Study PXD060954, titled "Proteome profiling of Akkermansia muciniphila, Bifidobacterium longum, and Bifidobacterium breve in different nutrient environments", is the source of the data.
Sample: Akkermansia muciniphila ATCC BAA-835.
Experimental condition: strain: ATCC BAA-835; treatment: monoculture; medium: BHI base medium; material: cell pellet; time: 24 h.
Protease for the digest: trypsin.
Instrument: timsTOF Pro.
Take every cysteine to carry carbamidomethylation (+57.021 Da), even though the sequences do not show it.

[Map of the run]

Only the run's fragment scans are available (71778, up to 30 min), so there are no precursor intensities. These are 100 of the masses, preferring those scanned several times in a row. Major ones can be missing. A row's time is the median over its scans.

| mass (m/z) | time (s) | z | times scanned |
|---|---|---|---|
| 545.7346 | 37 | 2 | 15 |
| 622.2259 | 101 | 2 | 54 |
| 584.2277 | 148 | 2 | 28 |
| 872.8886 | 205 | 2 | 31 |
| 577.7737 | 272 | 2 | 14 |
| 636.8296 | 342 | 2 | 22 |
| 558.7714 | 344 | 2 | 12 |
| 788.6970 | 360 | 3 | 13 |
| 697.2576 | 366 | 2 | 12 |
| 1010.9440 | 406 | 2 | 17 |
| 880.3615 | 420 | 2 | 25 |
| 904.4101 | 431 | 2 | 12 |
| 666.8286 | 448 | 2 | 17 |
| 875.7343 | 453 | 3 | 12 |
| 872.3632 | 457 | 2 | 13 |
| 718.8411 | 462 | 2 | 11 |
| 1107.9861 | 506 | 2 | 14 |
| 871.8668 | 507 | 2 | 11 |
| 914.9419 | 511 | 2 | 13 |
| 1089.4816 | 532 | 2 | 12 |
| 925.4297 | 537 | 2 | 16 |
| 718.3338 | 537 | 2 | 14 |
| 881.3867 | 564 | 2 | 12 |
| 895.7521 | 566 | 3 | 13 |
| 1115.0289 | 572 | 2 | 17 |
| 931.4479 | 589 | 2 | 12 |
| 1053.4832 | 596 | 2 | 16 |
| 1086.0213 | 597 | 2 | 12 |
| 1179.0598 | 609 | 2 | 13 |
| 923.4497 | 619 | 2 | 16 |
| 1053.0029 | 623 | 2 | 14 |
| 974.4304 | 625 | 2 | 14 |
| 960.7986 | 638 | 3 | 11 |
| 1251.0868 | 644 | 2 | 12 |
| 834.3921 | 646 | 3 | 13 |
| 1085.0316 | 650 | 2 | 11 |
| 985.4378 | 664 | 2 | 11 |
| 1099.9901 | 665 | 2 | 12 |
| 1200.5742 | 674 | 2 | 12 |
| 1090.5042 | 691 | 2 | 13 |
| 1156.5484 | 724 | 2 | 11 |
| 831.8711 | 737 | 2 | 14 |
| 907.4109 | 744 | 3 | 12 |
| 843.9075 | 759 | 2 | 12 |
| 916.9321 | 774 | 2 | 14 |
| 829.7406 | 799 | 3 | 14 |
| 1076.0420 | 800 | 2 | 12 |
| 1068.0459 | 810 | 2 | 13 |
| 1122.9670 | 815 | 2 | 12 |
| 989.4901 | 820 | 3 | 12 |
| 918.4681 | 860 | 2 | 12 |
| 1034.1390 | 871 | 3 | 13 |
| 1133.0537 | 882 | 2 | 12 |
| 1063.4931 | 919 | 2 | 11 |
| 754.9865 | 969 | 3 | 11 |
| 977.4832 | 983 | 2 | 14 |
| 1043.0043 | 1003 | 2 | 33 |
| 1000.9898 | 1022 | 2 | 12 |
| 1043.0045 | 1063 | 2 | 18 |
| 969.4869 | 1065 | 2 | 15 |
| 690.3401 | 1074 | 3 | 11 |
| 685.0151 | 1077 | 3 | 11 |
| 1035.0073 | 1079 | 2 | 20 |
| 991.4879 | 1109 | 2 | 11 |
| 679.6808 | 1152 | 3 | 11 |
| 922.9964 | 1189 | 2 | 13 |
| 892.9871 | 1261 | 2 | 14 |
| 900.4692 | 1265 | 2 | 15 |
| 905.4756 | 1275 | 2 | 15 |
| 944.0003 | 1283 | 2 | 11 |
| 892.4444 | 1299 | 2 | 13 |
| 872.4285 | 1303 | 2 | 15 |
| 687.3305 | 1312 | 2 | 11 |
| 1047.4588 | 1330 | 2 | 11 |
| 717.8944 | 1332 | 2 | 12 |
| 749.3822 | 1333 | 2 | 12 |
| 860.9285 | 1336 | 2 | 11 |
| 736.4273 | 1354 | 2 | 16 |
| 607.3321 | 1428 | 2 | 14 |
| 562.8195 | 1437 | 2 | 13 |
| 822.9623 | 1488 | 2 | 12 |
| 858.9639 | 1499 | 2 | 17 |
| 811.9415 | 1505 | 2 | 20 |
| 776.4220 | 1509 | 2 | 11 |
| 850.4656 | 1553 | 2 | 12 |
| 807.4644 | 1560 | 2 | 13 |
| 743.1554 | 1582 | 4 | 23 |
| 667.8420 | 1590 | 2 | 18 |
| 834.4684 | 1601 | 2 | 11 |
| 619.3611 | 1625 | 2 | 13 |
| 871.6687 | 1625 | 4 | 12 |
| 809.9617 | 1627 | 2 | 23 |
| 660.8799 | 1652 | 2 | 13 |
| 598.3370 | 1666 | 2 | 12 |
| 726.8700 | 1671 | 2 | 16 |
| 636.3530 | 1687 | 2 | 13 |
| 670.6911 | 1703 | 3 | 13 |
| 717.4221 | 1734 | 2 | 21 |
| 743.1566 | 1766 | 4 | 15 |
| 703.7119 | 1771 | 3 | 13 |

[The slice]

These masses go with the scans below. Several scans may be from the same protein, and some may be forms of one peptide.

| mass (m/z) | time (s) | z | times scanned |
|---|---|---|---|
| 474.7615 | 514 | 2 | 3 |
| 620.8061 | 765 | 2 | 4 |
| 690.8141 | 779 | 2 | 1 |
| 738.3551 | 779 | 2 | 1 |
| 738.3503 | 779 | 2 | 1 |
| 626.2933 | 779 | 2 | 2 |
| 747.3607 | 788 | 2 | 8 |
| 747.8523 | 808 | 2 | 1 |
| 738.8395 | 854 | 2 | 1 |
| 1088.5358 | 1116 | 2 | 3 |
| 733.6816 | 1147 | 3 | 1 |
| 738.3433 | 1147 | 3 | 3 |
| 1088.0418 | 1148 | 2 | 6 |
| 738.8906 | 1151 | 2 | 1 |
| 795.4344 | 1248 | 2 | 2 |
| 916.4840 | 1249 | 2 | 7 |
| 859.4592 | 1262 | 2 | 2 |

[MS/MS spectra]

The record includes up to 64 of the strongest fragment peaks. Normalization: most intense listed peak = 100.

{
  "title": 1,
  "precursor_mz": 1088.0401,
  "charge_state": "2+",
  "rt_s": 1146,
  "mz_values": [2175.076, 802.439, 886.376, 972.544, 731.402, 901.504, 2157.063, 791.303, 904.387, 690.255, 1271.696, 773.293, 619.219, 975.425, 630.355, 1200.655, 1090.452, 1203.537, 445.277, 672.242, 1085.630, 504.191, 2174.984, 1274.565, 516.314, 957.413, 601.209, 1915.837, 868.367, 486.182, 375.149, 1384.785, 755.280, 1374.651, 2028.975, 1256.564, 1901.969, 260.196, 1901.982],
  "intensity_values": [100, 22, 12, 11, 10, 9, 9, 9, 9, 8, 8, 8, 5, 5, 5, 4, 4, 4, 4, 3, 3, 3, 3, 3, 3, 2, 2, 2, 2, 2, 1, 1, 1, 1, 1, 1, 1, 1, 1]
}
Ranked matches:
  SGETEDATIADIAVATNAGQIK, probability 99%
From: Enolase (eno, A0AAX0WI26)
What each peak is:
260.196	y_2
375.149	b_4
445.277	y_4
486.182	b_5-H2O
504.191	b_5
516.314	y_5
601.209	b_6-H2O
619.219	b_6
630.355	y_6
672.242	b_7-H2O
690.255	b_7
731.402	y_7
773.293	b_8-H2O
791.303	b_8
802.439	y_8
886.376	b_9-H2O
901.504	y_9
904.387	b_9
957.413	b_10-H2O
972.544	y_10
975.425	b_10
1085.630	y_11
1090.452	b_11
1200.655	y_12
1203.537	b_12
1256.564	b_13-H2O
1271.696	y_13
1274.565	b_13
1384.785	y_14
1901.982	y_19
2028.975	b_21
2175.076	parent

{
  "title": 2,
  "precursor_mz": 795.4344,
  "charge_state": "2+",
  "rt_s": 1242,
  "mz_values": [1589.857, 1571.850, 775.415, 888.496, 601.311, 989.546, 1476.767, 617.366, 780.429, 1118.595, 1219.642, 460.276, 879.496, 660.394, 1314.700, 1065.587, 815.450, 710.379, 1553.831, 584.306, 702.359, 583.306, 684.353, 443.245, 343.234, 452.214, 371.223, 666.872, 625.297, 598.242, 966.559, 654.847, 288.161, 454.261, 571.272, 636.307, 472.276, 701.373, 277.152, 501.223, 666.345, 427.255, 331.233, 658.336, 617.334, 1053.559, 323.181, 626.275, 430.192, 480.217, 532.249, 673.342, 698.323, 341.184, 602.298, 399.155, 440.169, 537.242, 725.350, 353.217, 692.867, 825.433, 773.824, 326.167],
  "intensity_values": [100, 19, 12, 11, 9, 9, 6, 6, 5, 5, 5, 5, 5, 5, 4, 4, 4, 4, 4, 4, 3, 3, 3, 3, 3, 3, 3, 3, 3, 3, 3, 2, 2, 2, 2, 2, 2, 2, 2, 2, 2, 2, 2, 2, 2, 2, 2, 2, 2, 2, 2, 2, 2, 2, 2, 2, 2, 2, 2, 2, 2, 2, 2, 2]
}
Ranked matches:
  IGSLTETLDTVELAK, probability 99%
From: Enolase (eno, A0AAX0WI26)
What each peak is:
331.233	y_3
343.234	a_4
353.217	b_4-H2O
371.223	b_4
443.245	y_4-NH3
454.261	b_5-H2O
460.276	y_4
472.276	b_5
583.306	b_6-H2O
601.311	b_6
660.394	y_6
666.872	y_12^2
684.353	b_7-H2O
701.373	y_13-H2O^2
702.359	b_7
710.379	y_13^2
775.415	y_7
815.450	b_8
888.496	y_8
989.546	y_9
1118.595	y_10
1219.642	y_11
1314.700	y_12-H2O
1476.767	y_14
1589.857	parent

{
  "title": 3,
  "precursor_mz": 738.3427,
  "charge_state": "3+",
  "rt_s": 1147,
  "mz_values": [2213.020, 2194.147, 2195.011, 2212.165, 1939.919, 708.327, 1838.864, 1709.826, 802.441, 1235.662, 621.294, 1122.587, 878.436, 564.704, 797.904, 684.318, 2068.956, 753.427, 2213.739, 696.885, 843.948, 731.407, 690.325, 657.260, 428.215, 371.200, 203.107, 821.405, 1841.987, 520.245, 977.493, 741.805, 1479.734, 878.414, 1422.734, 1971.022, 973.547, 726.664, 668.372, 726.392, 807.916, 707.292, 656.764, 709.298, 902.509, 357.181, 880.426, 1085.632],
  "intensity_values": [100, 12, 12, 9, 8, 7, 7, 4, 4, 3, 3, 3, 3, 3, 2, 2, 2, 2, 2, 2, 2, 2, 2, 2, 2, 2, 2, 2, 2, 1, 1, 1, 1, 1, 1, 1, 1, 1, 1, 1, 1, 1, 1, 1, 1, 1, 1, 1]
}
Ranked matches:
  SGETEDATIADIAVATNAGQIK, carrying a calcium ion in place of two protons (+37.947 Da) at an undetermined site, probability 40%
From: Enolase (eno, A0AAX0WI26), if the peptide is right
What each peak is:
690.325	y_20^3
731.407	y_7
797.904	y_16^2
802.441	y_8
1085.632	y_11
1422.734	y_14
1709.826	y_17
1838.864	y_18
1939.919	y_19
2068.956	y_20
2213.020	parent

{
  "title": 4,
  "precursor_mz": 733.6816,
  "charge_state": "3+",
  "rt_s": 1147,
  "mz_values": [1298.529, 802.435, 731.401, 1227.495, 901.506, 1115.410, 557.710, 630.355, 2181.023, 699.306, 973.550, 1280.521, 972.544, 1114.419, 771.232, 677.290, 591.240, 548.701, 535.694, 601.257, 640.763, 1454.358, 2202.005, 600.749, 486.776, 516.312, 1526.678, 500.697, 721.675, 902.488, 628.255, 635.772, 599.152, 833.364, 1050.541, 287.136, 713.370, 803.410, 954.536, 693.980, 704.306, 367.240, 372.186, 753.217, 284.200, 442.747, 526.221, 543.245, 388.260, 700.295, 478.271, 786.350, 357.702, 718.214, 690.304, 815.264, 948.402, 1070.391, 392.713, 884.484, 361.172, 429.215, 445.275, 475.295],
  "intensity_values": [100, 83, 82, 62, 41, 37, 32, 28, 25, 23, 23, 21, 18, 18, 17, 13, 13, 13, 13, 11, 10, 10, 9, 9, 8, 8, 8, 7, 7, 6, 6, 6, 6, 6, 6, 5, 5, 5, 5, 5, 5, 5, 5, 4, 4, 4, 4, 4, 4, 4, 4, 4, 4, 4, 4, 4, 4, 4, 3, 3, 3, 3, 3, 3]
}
Ranked matches:
  SGETEDATIADIAVATNAGQIK, carrying an aluminium ion in place of three protons (+23.958 Da) at an undetermined site, probability 40%
From: Enolase (eno, A0AAX0WI26), if the peptide is right
What each peak is:
287.136	ATN internal
442.747	y_9-NH3^2
445.275	y_4
486.776	y_10^2
516.312	y_5
630.355	y_6
731.401	y_7
802.435	y_8
884.484	y_9-NH3
901.506	y_9
954.536	y_10-H2O
972.544	y_10
1227.495	b_12
1280.521	b_13-H2O
1298.529	b_13

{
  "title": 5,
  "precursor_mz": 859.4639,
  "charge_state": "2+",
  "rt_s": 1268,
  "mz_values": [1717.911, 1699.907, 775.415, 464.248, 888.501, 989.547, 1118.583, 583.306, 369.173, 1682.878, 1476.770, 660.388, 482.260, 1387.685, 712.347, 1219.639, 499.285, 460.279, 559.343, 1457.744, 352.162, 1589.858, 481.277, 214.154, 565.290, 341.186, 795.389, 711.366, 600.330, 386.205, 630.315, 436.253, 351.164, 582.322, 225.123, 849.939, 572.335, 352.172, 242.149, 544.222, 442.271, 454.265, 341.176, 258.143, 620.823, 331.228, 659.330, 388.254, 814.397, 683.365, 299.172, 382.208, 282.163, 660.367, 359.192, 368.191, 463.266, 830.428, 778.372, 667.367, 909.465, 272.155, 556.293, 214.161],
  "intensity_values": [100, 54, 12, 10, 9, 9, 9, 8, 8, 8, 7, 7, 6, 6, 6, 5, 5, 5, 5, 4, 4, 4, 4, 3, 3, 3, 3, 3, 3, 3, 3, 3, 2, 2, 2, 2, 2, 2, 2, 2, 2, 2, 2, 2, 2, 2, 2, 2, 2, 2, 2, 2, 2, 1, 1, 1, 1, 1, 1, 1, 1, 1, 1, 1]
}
Against scan 2, the neutral mass is about 128.06 Da heavier. The peaks in common include that scan's y_4, y_6, y_7, y_8, y_9, y_10, y_11 and y_14. Moved by the same mass: scan 2's b_4 to 499.285 (b_5 here), b_5 to 600.330 (b_6 here), b_7 to 830.428 (b_8 here).
Ranked matches:
  QIGSLTETLDTVELAK, probability 99%
From: Enolase (eno, A0AAX0WI26)
What each peak is:
214.154	a_2
225.123	b_2-NH3
242.149	b_2
258.143	IGS internal
299.172	b_3
331.228	y_3
359.192	GSLT internal
368.191	b_4-H2O
369.173	b_4-NH3
386.205	b_4
442.271	y_4-H2O
460.279	y_4
481.277	b_5-H2O
482.260	b_5-NH3
499.285	b_5
559.343	y_5
572.335	a_6
582.322	b_6-H2O
583.306	b_6-NH3
600.330	b_6
660.388	y_6
711.366	b_7-H2O
712.347	b_7-NH3
775.415	y_7
830.428	b_8
888.501	y_8
989.547	y_9
1118.583	y_10
1219.639	y_11
1387.685	b_13
1476.770	y_14
1589.858	y_15
1717.911	parent

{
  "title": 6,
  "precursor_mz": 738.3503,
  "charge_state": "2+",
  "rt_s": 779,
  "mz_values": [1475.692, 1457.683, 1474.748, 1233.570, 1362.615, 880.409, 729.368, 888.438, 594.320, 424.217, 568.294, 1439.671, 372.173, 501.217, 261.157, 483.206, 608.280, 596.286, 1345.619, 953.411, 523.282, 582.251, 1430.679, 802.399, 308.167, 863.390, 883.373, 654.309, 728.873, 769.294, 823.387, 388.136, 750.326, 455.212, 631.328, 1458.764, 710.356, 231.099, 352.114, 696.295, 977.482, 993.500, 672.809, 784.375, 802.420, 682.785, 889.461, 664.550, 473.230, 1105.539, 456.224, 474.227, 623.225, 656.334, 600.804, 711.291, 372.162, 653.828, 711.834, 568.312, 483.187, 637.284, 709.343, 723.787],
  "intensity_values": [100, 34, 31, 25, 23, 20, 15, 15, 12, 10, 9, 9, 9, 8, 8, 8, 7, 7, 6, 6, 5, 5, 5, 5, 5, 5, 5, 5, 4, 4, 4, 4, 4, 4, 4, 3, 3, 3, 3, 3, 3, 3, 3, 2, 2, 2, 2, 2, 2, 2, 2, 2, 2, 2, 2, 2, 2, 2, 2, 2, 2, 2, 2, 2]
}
Ranked matches:
  IEEE[Dehydrated]LGNDAVYGGK, probability 85%
From: Enolase (eno, A0AAX0WI26)
What each peak is:
261.157	y_3
372.173	b_3
424.217	y_4
455.212	a_4
483.206	b_4
523.282	y_5
568.294	a_5
594.320	y_6
596.286	b_5
608.280	y_12-H2O^2
672.809	y_13-H2O^2
709.343	y_7
750.326	b_7-NH3
823.387	y_8
863.390	y_9-NH3
880.409	y_9
953.411	b_9
993.500	y_10
1233.570	y_12
1362.615	y_13
1475.692	parent

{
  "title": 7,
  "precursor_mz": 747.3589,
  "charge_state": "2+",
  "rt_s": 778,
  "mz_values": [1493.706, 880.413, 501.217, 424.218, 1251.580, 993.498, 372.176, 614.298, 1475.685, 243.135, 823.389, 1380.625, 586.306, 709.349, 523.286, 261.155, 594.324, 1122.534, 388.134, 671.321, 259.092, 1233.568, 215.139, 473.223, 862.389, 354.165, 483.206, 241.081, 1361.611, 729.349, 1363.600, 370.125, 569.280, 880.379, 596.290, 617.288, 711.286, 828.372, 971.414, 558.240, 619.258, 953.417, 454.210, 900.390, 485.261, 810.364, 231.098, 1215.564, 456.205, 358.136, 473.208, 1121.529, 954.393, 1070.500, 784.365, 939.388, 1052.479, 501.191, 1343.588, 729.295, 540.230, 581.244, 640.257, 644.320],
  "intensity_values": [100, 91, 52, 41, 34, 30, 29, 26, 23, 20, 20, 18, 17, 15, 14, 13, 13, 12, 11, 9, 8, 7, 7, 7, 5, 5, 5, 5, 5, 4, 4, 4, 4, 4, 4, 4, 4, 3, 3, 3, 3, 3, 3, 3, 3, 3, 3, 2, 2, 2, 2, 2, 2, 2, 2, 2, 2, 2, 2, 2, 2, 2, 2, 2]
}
Compared with scan 6, the neutral mass is about 18.02 Da heavier. The peaks in common include that scan's y_3, y_4, y_5, y_6, y_7, y_8, y_9 and y_10. Moved by the same mass: scan 6's b_4 to 501.217, b_5 to 614.298, y_12 to 1251.580, y_13 to 1380.625.
Ranked matches:
  IEEELGNDAVYGGK, probability 99%
From: Enolase (eno, A0AAX0WI26)
What each peak is:
215.139	a_2
231.098	EE-CO internal
241.081	EE-H2O internal
243.135	b_2
259.092	EE internal
261.155	y_3
354.165	b_3-H2O
358.136	GNDA internal
370.125	EEE-H2O internal
372.176	b_3
388.134	EEE internal
424.218	y_4
473.223	a_4
483.206	b_4-H2O
501.217	b_4
523.286	y_5
586.306	a_5
594.324	y_6
596.290	b_5-H2O
614.298	b_5
617.288	y_12-H2O^2
671.321	b_6
709.349	y_7
823.389	y_8
880.413	y_9
900.390	b_8
953.417	b_9-H2O
954.393	b_9-NH3
993.498	y_10
1052.479	b_10-H2O
1070.500	b_10
1122.534	y_11
1215.564	b_11-H2O
1233.568	b_11
1251.580	y_12
1363.600	y_13-NH3
1380.625	y_13
1493.706	parent

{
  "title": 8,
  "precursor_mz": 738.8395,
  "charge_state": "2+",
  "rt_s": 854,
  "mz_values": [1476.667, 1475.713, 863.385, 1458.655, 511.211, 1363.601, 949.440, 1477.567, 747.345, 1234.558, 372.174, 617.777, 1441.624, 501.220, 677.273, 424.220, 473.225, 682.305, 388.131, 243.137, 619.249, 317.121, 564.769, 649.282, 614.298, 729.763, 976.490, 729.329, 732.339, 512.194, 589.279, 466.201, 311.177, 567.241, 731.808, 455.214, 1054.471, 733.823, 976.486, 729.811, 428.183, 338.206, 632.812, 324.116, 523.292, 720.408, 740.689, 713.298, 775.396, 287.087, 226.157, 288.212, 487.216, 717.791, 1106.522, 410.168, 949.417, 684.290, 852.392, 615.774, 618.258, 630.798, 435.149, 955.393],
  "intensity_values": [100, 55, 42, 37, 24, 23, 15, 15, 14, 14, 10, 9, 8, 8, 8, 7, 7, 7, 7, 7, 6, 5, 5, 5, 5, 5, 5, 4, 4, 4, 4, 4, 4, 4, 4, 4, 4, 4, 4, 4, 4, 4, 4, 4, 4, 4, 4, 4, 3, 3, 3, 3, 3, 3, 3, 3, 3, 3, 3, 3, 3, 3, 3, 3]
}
Ranked matches:
  IEEELGDD[Dehydrated]AVYGGK, probability 45%
  IEEELGD[Dehydrated]DAVYGGK, probability 45%
The peaks do not settle the modification site.
From: Enolase (eno, A0AAX0WI26) (or a close relative)
What each peak is for the first candidate:
243.137	b_2
372.174	b_3
424.220	y_4
473.225	a_4
501.220	b_4
523.292	y_5
614.298	b_5
617.777	y_12^2
682.305	y_13^2
863.385	y_9
976.486	y_10
1234.558	y_12
1363.601	y_13

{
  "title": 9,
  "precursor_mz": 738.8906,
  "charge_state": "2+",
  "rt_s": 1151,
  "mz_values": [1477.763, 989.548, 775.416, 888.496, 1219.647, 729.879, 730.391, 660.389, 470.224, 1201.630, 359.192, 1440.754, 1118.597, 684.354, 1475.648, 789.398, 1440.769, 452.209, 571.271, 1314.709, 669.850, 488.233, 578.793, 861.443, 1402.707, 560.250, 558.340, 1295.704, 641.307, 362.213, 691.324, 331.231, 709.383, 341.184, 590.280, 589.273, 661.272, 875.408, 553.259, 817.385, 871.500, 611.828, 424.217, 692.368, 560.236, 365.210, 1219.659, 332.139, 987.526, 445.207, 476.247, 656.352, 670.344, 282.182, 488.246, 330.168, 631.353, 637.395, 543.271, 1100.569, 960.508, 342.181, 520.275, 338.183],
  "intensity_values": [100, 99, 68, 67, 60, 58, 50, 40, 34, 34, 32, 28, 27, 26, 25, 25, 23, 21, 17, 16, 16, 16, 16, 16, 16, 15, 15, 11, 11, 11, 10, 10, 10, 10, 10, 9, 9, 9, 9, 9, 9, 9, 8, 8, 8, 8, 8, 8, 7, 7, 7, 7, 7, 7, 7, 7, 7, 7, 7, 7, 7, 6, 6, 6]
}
Relative to scan 2, this peptide measures about 113.09 Da lighter. The peaks in common include that scan's y_3, y_6, y_7, y_8, y_9, y_10 and y_11. Moved by the same mass: scan 2's b_5 to 359.192 (b_4 here), b_6 to 488.233 (b_5 here), b_7 to 589.273 (b_6 here).
Ranked matches:
  GSLTETLDTVELAK, probability 99%
From: Enolase (eno, A0AAX0WI26)
What each peak is:
331.231	y_3
341.184	b_4-H2O
359.192	b_4
470.224	b_5-H2O
488.233	b_5
571.271	b_6-H2O
589.273	b_6
660.389	y_6
684.354	b_7-H2O
729.879	parent-H2O^2
730.391	parent-NH3^2
775.416	y_7
789.398	a_8
817.385	b_8
888.496	y_8
989.548	y_9
1100.569	y_10-H2O
1118.597	y_10
1201.630	y_11-H2O
1219.647	y_11
1314.709	y_12-H2O
1402.707	y_13-NH3

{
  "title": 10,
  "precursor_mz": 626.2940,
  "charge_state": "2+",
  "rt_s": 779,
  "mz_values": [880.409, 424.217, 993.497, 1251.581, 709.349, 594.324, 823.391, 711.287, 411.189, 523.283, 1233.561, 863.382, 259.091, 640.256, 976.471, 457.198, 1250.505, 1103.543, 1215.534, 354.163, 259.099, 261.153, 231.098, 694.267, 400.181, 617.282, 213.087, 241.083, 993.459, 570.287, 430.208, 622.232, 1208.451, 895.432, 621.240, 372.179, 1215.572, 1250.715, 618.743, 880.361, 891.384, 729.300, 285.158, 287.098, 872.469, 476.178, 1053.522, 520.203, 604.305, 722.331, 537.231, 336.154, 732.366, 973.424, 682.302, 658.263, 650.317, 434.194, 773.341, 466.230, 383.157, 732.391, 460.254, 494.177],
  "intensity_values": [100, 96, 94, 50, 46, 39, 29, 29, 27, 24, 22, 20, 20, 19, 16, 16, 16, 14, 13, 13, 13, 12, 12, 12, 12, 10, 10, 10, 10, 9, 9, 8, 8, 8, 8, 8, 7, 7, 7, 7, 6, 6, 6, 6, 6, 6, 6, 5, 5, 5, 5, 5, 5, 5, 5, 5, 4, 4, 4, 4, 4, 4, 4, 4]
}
Relative to scan 7, this peptide measures about 242.13 Da lighter. Recurring here: scan 7's y_3, y_4, y_5, y_6, y_7, y_8, y_9 and y_10. Shifted by that mass: scan 7's b_4 to 259.091 (b_2 here), b_8 to 658.263 (b_6 here).
Ranked matches:
  EELGNDAVYGGK, probability 99%
From: Enolase (eno, A0AAX0WI26)
What each peak is:
231.098	a_2
241.083	b_2-H2O
259.091	b_2
261.153	y_3
287.098	GND internal
354.163	b_3-H2O
372.179	b_3
400.181	LGND internal
411.189	b_4-H2O
424.217	y_4
523.283	y_5
594.324	y_6
617.282	parent-H2O^2
640.256	b_6-H2O
658.263	b_6
709.349	y_7
711.287	b_7-H2O
729.300	b_7
823.391	y_8
863.382	y_9-NH3
880.409	y_9
973.424	b_9-H2O
976.471	y_10-NH3
993.497	y_10
1251.581	parent

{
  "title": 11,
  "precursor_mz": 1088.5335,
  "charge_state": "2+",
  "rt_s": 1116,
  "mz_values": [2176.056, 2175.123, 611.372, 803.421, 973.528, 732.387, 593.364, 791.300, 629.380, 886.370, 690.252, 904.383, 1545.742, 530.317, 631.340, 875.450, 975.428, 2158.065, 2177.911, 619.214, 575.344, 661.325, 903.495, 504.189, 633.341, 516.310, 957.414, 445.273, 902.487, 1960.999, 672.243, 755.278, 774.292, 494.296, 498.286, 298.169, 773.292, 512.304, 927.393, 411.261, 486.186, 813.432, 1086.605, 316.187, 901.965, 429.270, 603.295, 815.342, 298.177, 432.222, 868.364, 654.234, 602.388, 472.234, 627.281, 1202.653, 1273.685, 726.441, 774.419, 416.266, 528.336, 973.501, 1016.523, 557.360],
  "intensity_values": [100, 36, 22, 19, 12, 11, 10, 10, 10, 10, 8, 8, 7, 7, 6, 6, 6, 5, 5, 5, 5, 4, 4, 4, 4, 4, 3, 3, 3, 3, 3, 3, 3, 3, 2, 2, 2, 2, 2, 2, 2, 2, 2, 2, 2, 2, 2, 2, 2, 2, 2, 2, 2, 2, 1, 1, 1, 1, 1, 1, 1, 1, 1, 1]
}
Against scan 1, the neutral mass is about 0.99 Da heavier. Recurring here: scan 1's b_5, b_6, b_7, b_8, b_9, b_10, y_4 and y_5. Moved by the same mass: scan 1's y_6 to 631.340, y_7 to 732.387, y_8 to 803.421, y_9 to 902.487, y_10 to 973.528.
Ranked matches:
  SGETEDATIADIAVATN[Deamidated]AGQIK, probability 99%
From: Enolase (eno, A0AAX0WI26)
What each peak is:
445.273	y_4
486.186	b_5-H2O
504.189	b_5
516.310	y_5
619.214	b_6
631.340	y_6
672.243	b_7-H2O
690.252	b_7
732.387	y_7
773.292	b_8-H2O
791.300	b_8
803.421	y_8
886.370	b_9-H2O
902.487	y_9
904.383	b_9
957.414	b_10-H2O
973.528	y_10
975.428	b_10
1086.605	y_11
1545.742	b_16
2176.056	parent

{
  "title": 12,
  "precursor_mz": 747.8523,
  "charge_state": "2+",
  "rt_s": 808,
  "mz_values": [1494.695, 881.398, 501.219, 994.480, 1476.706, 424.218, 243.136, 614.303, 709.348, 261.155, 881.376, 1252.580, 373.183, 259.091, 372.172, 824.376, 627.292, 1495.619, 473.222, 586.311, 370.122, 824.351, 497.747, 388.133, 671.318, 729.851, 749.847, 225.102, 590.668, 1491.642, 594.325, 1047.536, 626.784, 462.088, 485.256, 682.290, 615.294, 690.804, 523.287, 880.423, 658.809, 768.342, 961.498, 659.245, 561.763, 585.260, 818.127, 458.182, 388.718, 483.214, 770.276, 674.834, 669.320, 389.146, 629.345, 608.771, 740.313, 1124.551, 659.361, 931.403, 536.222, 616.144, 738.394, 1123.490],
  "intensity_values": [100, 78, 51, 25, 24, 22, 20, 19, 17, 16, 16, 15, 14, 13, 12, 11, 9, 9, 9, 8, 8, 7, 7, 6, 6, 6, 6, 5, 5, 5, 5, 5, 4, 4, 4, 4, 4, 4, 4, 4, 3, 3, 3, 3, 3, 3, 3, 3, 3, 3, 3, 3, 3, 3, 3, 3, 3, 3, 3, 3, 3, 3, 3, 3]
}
Ranked matches:
  IEEELGDDAVYGGK, probability 99%
From: Enolase (eno, A0AAX0WI26) (or a close relative)
What each peak is:
243.136	b_2
259.091	EE internal
261.155	y_3
370.122	EEE-H2O internal
372.172	b_3
388.133	EEE internal
424.218	y_4
473.222	a_4
483.214	b_4-H2O
497.747	y_10^2
501.219	b_4
523.287	y_5
586.311	a_5
594.325	y_6
614.303	b_5
626.784	y_12^2
671.318	b_6
709.348	y_7
768.342	b_7-H2O
824.376	y_8
881.398	y_9
994.480	y_10
1252.580	y_12
1494.695	parent

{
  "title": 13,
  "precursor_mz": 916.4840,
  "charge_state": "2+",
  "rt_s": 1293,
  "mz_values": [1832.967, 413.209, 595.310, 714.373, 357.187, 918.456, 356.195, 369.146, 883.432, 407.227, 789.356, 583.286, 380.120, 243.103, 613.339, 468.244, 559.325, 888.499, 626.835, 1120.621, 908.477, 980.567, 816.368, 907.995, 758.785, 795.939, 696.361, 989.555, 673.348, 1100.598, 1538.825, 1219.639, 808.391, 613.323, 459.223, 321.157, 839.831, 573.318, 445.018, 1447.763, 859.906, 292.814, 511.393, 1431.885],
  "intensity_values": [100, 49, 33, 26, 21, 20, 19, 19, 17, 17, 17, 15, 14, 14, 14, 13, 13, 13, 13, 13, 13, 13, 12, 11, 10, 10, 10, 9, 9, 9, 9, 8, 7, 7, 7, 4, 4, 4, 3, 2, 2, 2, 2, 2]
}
Compared with scan 5, the neutral mass is about 114.04 Da heavier. The peaks in common include that scan's y_8, y_9 and y_11. Shifted by that mass: that scan's b_2 to 356.195 (b_3 here), b_3 to 413.209 (b_4 here), b_5 to 613.323 (b_6 here), b_6 to 714.373 (b_7 here).
Ranked matches:
  NQIGSLTETLDTVELAK, probability 80%
From: Enolase (eno, A0AAX0WI26), if the peptide is right
What each peak is:
243.103	b_2
356.195	b_3
413.209	b_4
595.310	b_6-H2O
613.323	b_6
696.361	b_7-H2O
714.373	b_7
888.499	y_8
989.555	y_9
1100.598	y_10-H2O
1219.639	y_11

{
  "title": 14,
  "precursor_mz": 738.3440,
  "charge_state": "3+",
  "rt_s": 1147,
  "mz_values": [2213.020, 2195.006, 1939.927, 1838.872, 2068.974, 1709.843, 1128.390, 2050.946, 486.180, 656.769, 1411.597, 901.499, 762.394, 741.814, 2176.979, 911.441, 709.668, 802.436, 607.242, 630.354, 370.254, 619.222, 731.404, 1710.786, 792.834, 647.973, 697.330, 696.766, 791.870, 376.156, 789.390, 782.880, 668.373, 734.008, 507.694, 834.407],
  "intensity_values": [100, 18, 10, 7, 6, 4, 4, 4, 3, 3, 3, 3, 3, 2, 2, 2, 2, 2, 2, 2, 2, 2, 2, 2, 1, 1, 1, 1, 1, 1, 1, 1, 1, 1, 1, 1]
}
Compared with scan 1, this peptide measures about 37.94 Da heavier. The peaks in common include scan 1's b_6, y_6, y_7, y_8 and y_9. Shifted by that mass: scan 1's b_11 to 1128.390, y_19 to 1939.927.
Ranked matches:
  SGETEDATIADIAVATNAGQIK with a calcium ion in place of two protons (+37.947 Da) (unlocalised), probability 90%
From: Enolase (eno, A0AAX0WI26)
What each peak is:
486.180	b_5-H2O
619.222	b_6
630.354	y_6
731.404	y_7
762.394	y_15^2
789.390	y_16-NH3^2
802.436	y_8
901.499	y_9
911.441	y_18-NH3^2
1128.390	b_11
1411.597	b_14
1709.843	y_17
1838.872	y_18
1939.927	y_19
2050.946	y_20-H2O
2068.974	y_20
2213.020	parent

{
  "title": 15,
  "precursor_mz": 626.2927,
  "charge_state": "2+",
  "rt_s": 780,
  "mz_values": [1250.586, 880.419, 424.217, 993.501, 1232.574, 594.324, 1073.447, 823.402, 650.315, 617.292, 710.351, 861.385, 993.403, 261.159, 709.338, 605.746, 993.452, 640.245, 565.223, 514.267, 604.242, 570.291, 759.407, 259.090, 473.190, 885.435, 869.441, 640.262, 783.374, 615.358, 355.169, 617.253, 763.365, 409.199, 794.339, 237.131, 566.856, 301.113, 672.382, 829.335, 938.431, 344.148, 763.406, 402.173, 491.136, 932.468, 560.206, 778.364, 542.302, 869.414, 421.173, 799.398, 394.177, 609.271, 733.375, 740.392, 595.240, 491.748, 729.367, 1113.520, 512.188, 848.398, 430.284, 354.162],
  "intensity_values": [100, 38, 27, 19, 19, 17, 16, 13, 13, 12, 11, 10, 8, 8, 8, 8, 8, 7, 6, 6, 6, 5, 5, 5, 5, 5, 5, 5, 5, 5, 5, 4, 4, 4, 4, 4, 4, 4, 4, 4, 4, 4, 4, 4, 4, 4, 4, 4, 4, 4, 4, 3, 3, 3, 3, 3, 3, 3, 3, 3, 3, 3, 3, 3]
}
The same precursor as scan 10 and at about the same time. Recurring here: scan 10's b_2, y_3, y_4, y_6, y_7, y_8, y_9 and y_10.
Ranked matches:
  EELGNDAVYGGK, probability 99%
From: Enolase (eno, A0AAX0WI26)
What each peak is:
259.090	b_2
261.159	y_3
301.113	NDA internal
354.162	b_3-H2O
424.217	y_4
594.324	y_6
617.292	parent-H2O^2
640.262	b_6-H2O
709.338	y_7
823.402	y_8
880.419	y_9
993.501	y_10

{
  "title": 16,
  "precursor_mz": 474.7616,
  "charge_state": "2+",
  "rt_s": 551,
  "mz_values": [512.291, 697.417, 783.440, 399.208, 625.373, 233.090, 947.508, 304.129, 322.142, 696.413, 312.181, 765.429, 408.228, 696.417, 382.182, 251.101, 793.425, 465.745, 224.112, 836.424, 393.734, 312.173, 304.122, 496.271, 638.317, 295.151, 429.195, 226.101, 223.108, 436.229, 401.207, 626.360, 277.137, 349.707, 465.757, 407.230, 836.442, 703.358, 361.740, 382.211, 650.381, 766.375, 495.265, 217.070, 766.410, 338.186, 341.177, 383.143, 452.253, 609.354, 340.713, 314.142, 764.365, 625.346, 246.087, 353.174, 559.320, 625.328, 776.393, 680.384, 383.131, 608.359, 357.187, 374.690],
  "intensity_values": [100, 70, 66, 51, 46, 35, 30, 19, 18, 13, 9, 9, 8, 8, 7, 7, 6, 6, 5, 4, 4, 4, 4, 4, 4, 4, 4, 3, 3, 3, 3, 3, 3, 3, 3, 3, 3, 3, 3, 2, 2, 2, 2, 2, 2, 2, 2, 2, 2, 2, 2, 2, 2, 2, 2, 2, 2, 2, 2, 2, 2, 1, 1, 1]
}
Ranked matches:
  YSAIISHR picked at isotope +2, probability 99%
From: Enolase (eno, A0AAX0WI26)
What each peak is:
223.108	a_2
233.090	b_2-H2O
251.101	b_2
295.151	y_2-NH3
304.129	b_3-H2O
312.181	y_2
322.142	b_3
382.182	y_3-NH3
399.208	y_3
495.265	y_4-NH3
512.291	y_4
625.373	y_5
696.417	y_6
697.417	y_6 M+1
765.429	y_7-H2O
766.410	y_7-NH3
783.440	y_7

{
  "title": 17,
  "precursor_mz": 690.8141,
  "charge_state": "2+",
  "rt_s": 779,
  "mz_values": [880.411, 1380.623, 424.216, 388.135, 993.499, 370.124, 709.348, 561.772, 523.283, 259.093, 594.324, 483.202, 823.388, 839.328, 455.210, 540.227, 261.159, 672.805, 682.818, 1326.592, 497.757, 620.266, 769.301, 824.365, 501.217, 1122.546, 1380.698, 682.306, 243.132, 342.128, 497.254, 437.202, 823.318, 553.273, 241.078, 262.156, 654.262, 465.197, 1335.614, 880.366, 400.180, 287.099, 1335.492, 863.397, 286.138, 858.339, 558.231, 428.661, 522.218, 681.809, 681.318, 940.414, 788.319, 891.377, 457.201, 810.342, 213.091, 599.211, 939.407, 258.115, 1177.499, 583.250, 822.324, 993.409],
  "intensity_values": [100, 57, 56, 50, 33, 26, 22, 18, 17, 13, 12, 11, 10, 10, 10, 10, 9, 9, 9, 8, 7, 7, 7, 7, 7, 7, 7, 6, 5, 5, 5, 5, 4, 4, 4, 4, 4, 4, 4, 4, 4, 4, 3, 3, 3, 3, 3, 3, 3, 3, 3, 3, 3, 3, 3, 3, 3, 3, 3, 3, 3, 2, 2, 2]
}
Against scan 7, this peptide measures about 113.09 Da lighter. Recurring here: scan 7's y_4, y_5, y_6, y_7, y_8, y_9, y_10 and y_11. Moved by the same mass: scan 7's b_3 to 259.093 (b_2 here), b_4 to 388.135 (b_3 here), b_5 to 501.217 (b_4 here), b_6 to 558.231 (b_5 here).
Ranked matches:
  EEELGNDAVYGGK, probability 99%
From: Enolase (eno, A0AAX0WI26)
What each peak is:
241.078	b_2-H2O
243.132	EL internal
259.093	b_2
261.159	y_3
286.138	DAV internal
287.099	GND internal
370.124	b_3-H2O
388.135	b_3
400.180	LGND internal
424.216	y_4
483.202	b_4-H2O
497.254	y_10^2
501.217	b_4
523.283	y_5
540.227	b_5-H2O
558.231	b_5
561.772	y_11^2
594.324	y_6
654.262	b_6-H2O
681.809	parent-H2O^2
682.306	parent-NH3^2
709.348	y_7
769.301	b_7-H2O
823.388	y_8
858.339	b_8
863.397	y_9-NH3
880.411	y_9
939.407	b_9-H2O
940.414	b_9-H2O M+1
993.499	y_10
1122.546	y_11
1177.499	b_11
1380.623	parent

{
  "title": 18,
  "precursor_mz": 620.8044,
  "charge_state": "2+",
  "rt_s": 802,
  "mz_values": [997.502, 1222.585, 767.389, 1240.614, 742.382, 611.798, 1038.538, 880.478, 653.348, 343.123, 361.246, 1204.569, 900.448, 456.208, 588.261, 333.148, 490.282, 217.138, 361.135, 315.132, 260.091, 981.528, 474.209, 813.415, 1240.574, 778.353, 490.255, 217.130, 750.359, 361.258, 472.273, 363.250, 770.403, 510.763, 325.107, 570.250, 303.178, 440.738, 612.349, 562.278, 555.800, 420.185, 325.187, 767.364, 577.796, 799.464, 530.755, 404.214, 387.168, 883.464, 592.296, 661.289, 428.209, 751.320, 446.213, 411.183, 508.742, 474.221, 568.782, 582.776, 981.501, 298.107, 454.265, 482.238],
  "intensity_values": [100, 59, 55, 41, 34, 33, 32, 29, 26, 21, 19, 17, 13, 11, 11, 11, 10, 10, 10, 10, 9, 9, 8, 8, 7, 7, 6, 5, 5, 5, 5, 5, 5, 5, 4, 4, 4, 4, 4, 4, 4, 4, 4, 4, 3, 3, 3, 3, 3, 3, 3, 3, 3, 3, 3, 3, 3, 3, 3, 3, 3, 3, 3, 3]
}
Ranked matches:
  SDGTLNYETLK, probability 99%
From: NfeD-like C-terminal domain-containing protein (Amuc_0577, B2UPD7)
What each peak is:
260.091	b_3
343.123	b_4-H2O
361.135	b_4
361.246	y_3
440.738	y_7^2
456.208	b_5-H2O
472.273	y_4-H2O
474.221	b_5
490.282	y_4
510.763	y_9-H2O^2
568.782	y_10-NH3^2
570.250	b_6-H2O
588.261	b_6
611.798	parent-H2O^2
653.348	y_5
750.359	y_6-NH3
751.320	b_7
767.389	y_6
880.478	y_7
981.528	y_8
1038.538	y_9

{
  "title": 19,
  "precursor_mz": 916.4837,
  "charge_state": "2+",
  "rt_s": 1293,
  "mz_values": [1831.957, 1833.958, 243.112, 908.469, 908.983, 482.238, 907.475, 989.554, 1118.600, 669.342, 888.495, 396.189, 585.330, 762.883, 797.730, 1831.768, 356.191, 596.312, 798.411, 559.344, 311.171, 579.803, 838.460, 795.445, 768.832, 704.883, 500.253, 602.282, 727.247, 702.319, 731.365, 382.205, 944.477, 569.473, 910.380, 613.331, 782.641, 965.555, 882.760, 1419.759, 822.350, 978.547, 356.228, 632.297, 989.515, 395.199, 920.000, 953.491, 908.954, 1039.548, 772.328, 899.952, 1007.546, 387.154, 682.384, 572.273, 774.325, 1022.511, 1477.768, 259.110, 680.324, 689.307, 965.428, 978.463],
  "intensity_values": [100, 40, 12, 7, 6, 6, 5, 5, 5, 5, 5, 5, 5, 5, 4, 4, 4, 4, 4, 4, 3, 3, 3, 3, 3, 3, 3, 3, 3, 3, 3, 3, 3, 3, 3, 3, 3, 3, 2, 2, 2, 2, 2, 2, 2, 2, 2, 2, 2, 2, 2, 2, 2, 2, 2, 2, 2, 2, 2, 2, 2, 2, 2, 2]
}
Against scan 5, the neutral mass is about 114.04 Da heavier. Shared peaks include that scan's y_5, y_8, y_9 and y_10. Shifted by that mass: that scan's b_2 to 356.191 (b_3 here), b_4 to 500.253 (b_5 here), b_5 to 613.331 (b_6 here), b_8 to 944.477 (b_9 here).
Ranked matches:
  NQIGSLTETLDTVELAK, probability 99%
From: Enolase (eno, A0AAX0WI26)
What each peak is:
243.112	b_2
356.191	b_3
395.199	b_4-H2O
396.189	b_4-NH3
482.238	b_5-H2O
500.253	b_5
559.344	y_5
596.312	b_6-NH3
613.331	b_6
795.445	y_15^2
888.495	y_8
907.475	parent-H2O^2
944.477	b_9
989.554	y_9
1039.548	b_10-H2O
1118.600	y_10
1419.759	y_13

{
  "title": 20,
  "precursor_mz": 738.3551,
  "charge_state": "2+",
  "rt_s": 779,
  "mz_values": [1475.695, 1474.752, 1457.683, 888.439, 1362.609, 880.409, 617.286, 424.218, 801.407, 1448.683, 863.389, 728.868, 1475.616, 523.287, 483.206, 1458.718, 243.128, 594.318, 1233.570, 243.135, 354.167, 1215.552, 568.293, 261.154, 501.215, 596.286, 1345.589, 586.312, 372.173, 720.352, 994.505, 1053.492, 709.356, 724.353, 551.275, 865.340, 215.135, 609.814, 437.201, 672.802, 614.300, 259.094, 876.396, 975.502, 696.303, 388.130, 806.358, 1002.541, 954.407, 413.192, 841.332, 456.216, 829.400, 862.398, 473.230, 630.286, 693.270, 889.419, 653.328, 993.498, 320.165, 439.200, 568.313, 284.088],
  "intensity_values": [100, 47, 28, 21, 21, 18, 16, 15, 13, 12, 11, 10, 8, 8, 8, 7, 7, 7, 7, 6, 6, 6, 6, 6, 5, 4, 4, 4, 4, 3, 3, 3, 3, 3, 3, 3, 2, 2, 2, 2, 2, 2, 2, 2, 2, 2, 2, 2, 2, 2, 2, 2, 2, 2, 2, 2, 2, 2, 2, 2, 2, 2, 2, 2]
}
Same precursor as scan 6 and at about the same time. Recurring here: scan 6's y_4, y_5, y_6, y_7, y_9, y_10, y_12 and y_13.
Ranked matches:
  IEEE[Dehydrated]LGNDAVYGGK, probability 55%
  IEE[Dehydrated]ELGNDAVYGGK, probability 35%
The peaks do not settle the modification site.
From: Enolase (eno, A0AAX0WI26)
What each peak is for the first candidate:
215.135	a_2
243.135	b_2
261.154	y_3
354.167	b_3-H2O
372.173	b_3
424.218	y_4
483.206	b_4
523.287	y_5
568.293	a_5
594.318	y_6
596.286	b_5
617.286	y_12^2
672.802	y_13-H2O^2
709.356	y_7
806.358	y_8-NH3
862.398	y_9-H2O
863.389	y_9-NH3
865.340	b_8-NH3
880.409	y_9
975.502	y_10-H2O
993.498	y_10
1215.552	b_11
1233.570	y_12
1345.589	y_13-NH3
1362.609	y_13
1475.695	parent

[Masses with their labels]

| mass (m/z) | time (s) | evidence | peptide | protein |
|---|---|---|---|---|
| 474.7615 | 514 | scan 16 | YSAIISHR picked at isotope +2 | eno |
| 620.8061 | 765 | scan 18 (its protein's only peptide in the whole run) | SDGTLNYETLK | NfeD-like C-terminal domain-containing protein (B2UPD7) (rests on one peptide) |
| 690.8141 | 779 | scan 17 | EEELGNDAVYGGK | eno |
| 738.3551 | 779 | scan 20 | IEEE[Dehydrated]LGNDAVYGGK (site uncertain) | eno |
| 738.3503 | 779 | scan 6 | IEEE[Dehydrated]LGNDAVYGGK | eno |
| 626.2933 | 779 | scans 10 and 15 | EELGNDAVYGGK | eno |
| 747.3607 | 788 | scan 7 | IEEELGNDAVYGGK | eno |
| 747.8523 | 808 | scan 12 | IEEELGDDAVYGGK | eno (or a close relative) |
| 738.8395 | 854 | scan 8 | IEEELGDD[Dehydrated]AVYGGK (site uncertain) | eno (or a close relative) |
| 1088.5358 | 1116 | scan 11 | SGETEDATIADIAVATN[Deamidated]AGQIK | eno |
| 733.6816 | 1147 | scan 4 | SGETEDATIADIAVATNAGQIK + an aluminium ion in place of three protons (+23.958 Da) (site open) (only a guess) | eno, if the peptide is right |
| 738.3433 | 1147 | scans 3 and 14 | SGETEDATIADIAVATNAGQIK and a calcium ion in place of two protons (+37.947 Da), position not fixed by the fragments | eno |
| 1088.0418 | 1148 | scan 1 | SGETEDATIADIAVATNAGQIK | eno |
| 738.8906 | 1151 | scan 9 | GSLTETLDTVELAK | eno |
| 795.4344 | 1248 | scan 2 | IGSLTETLDTVELAK | eno |
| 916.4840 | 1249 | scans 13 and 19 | NQIGSLTETLDTVELAK | eno |
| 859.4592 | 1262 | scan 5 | QIGSLTETLDTVELAK | eno |

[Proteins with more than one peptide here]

- Scans 1, 2, 5, 6, 7, 8, 9, 10, 11, 12, 14, 15, 16, 17, 19 and 20: 10 peptides of Enolase (eno, A0AAX0WI26). These scans cover residues 344-360, 364-393 and 412-425 of its 429 residues. 1 of the peptides could also come from a close relative. Scans 3, 4 and 13 may belong here too.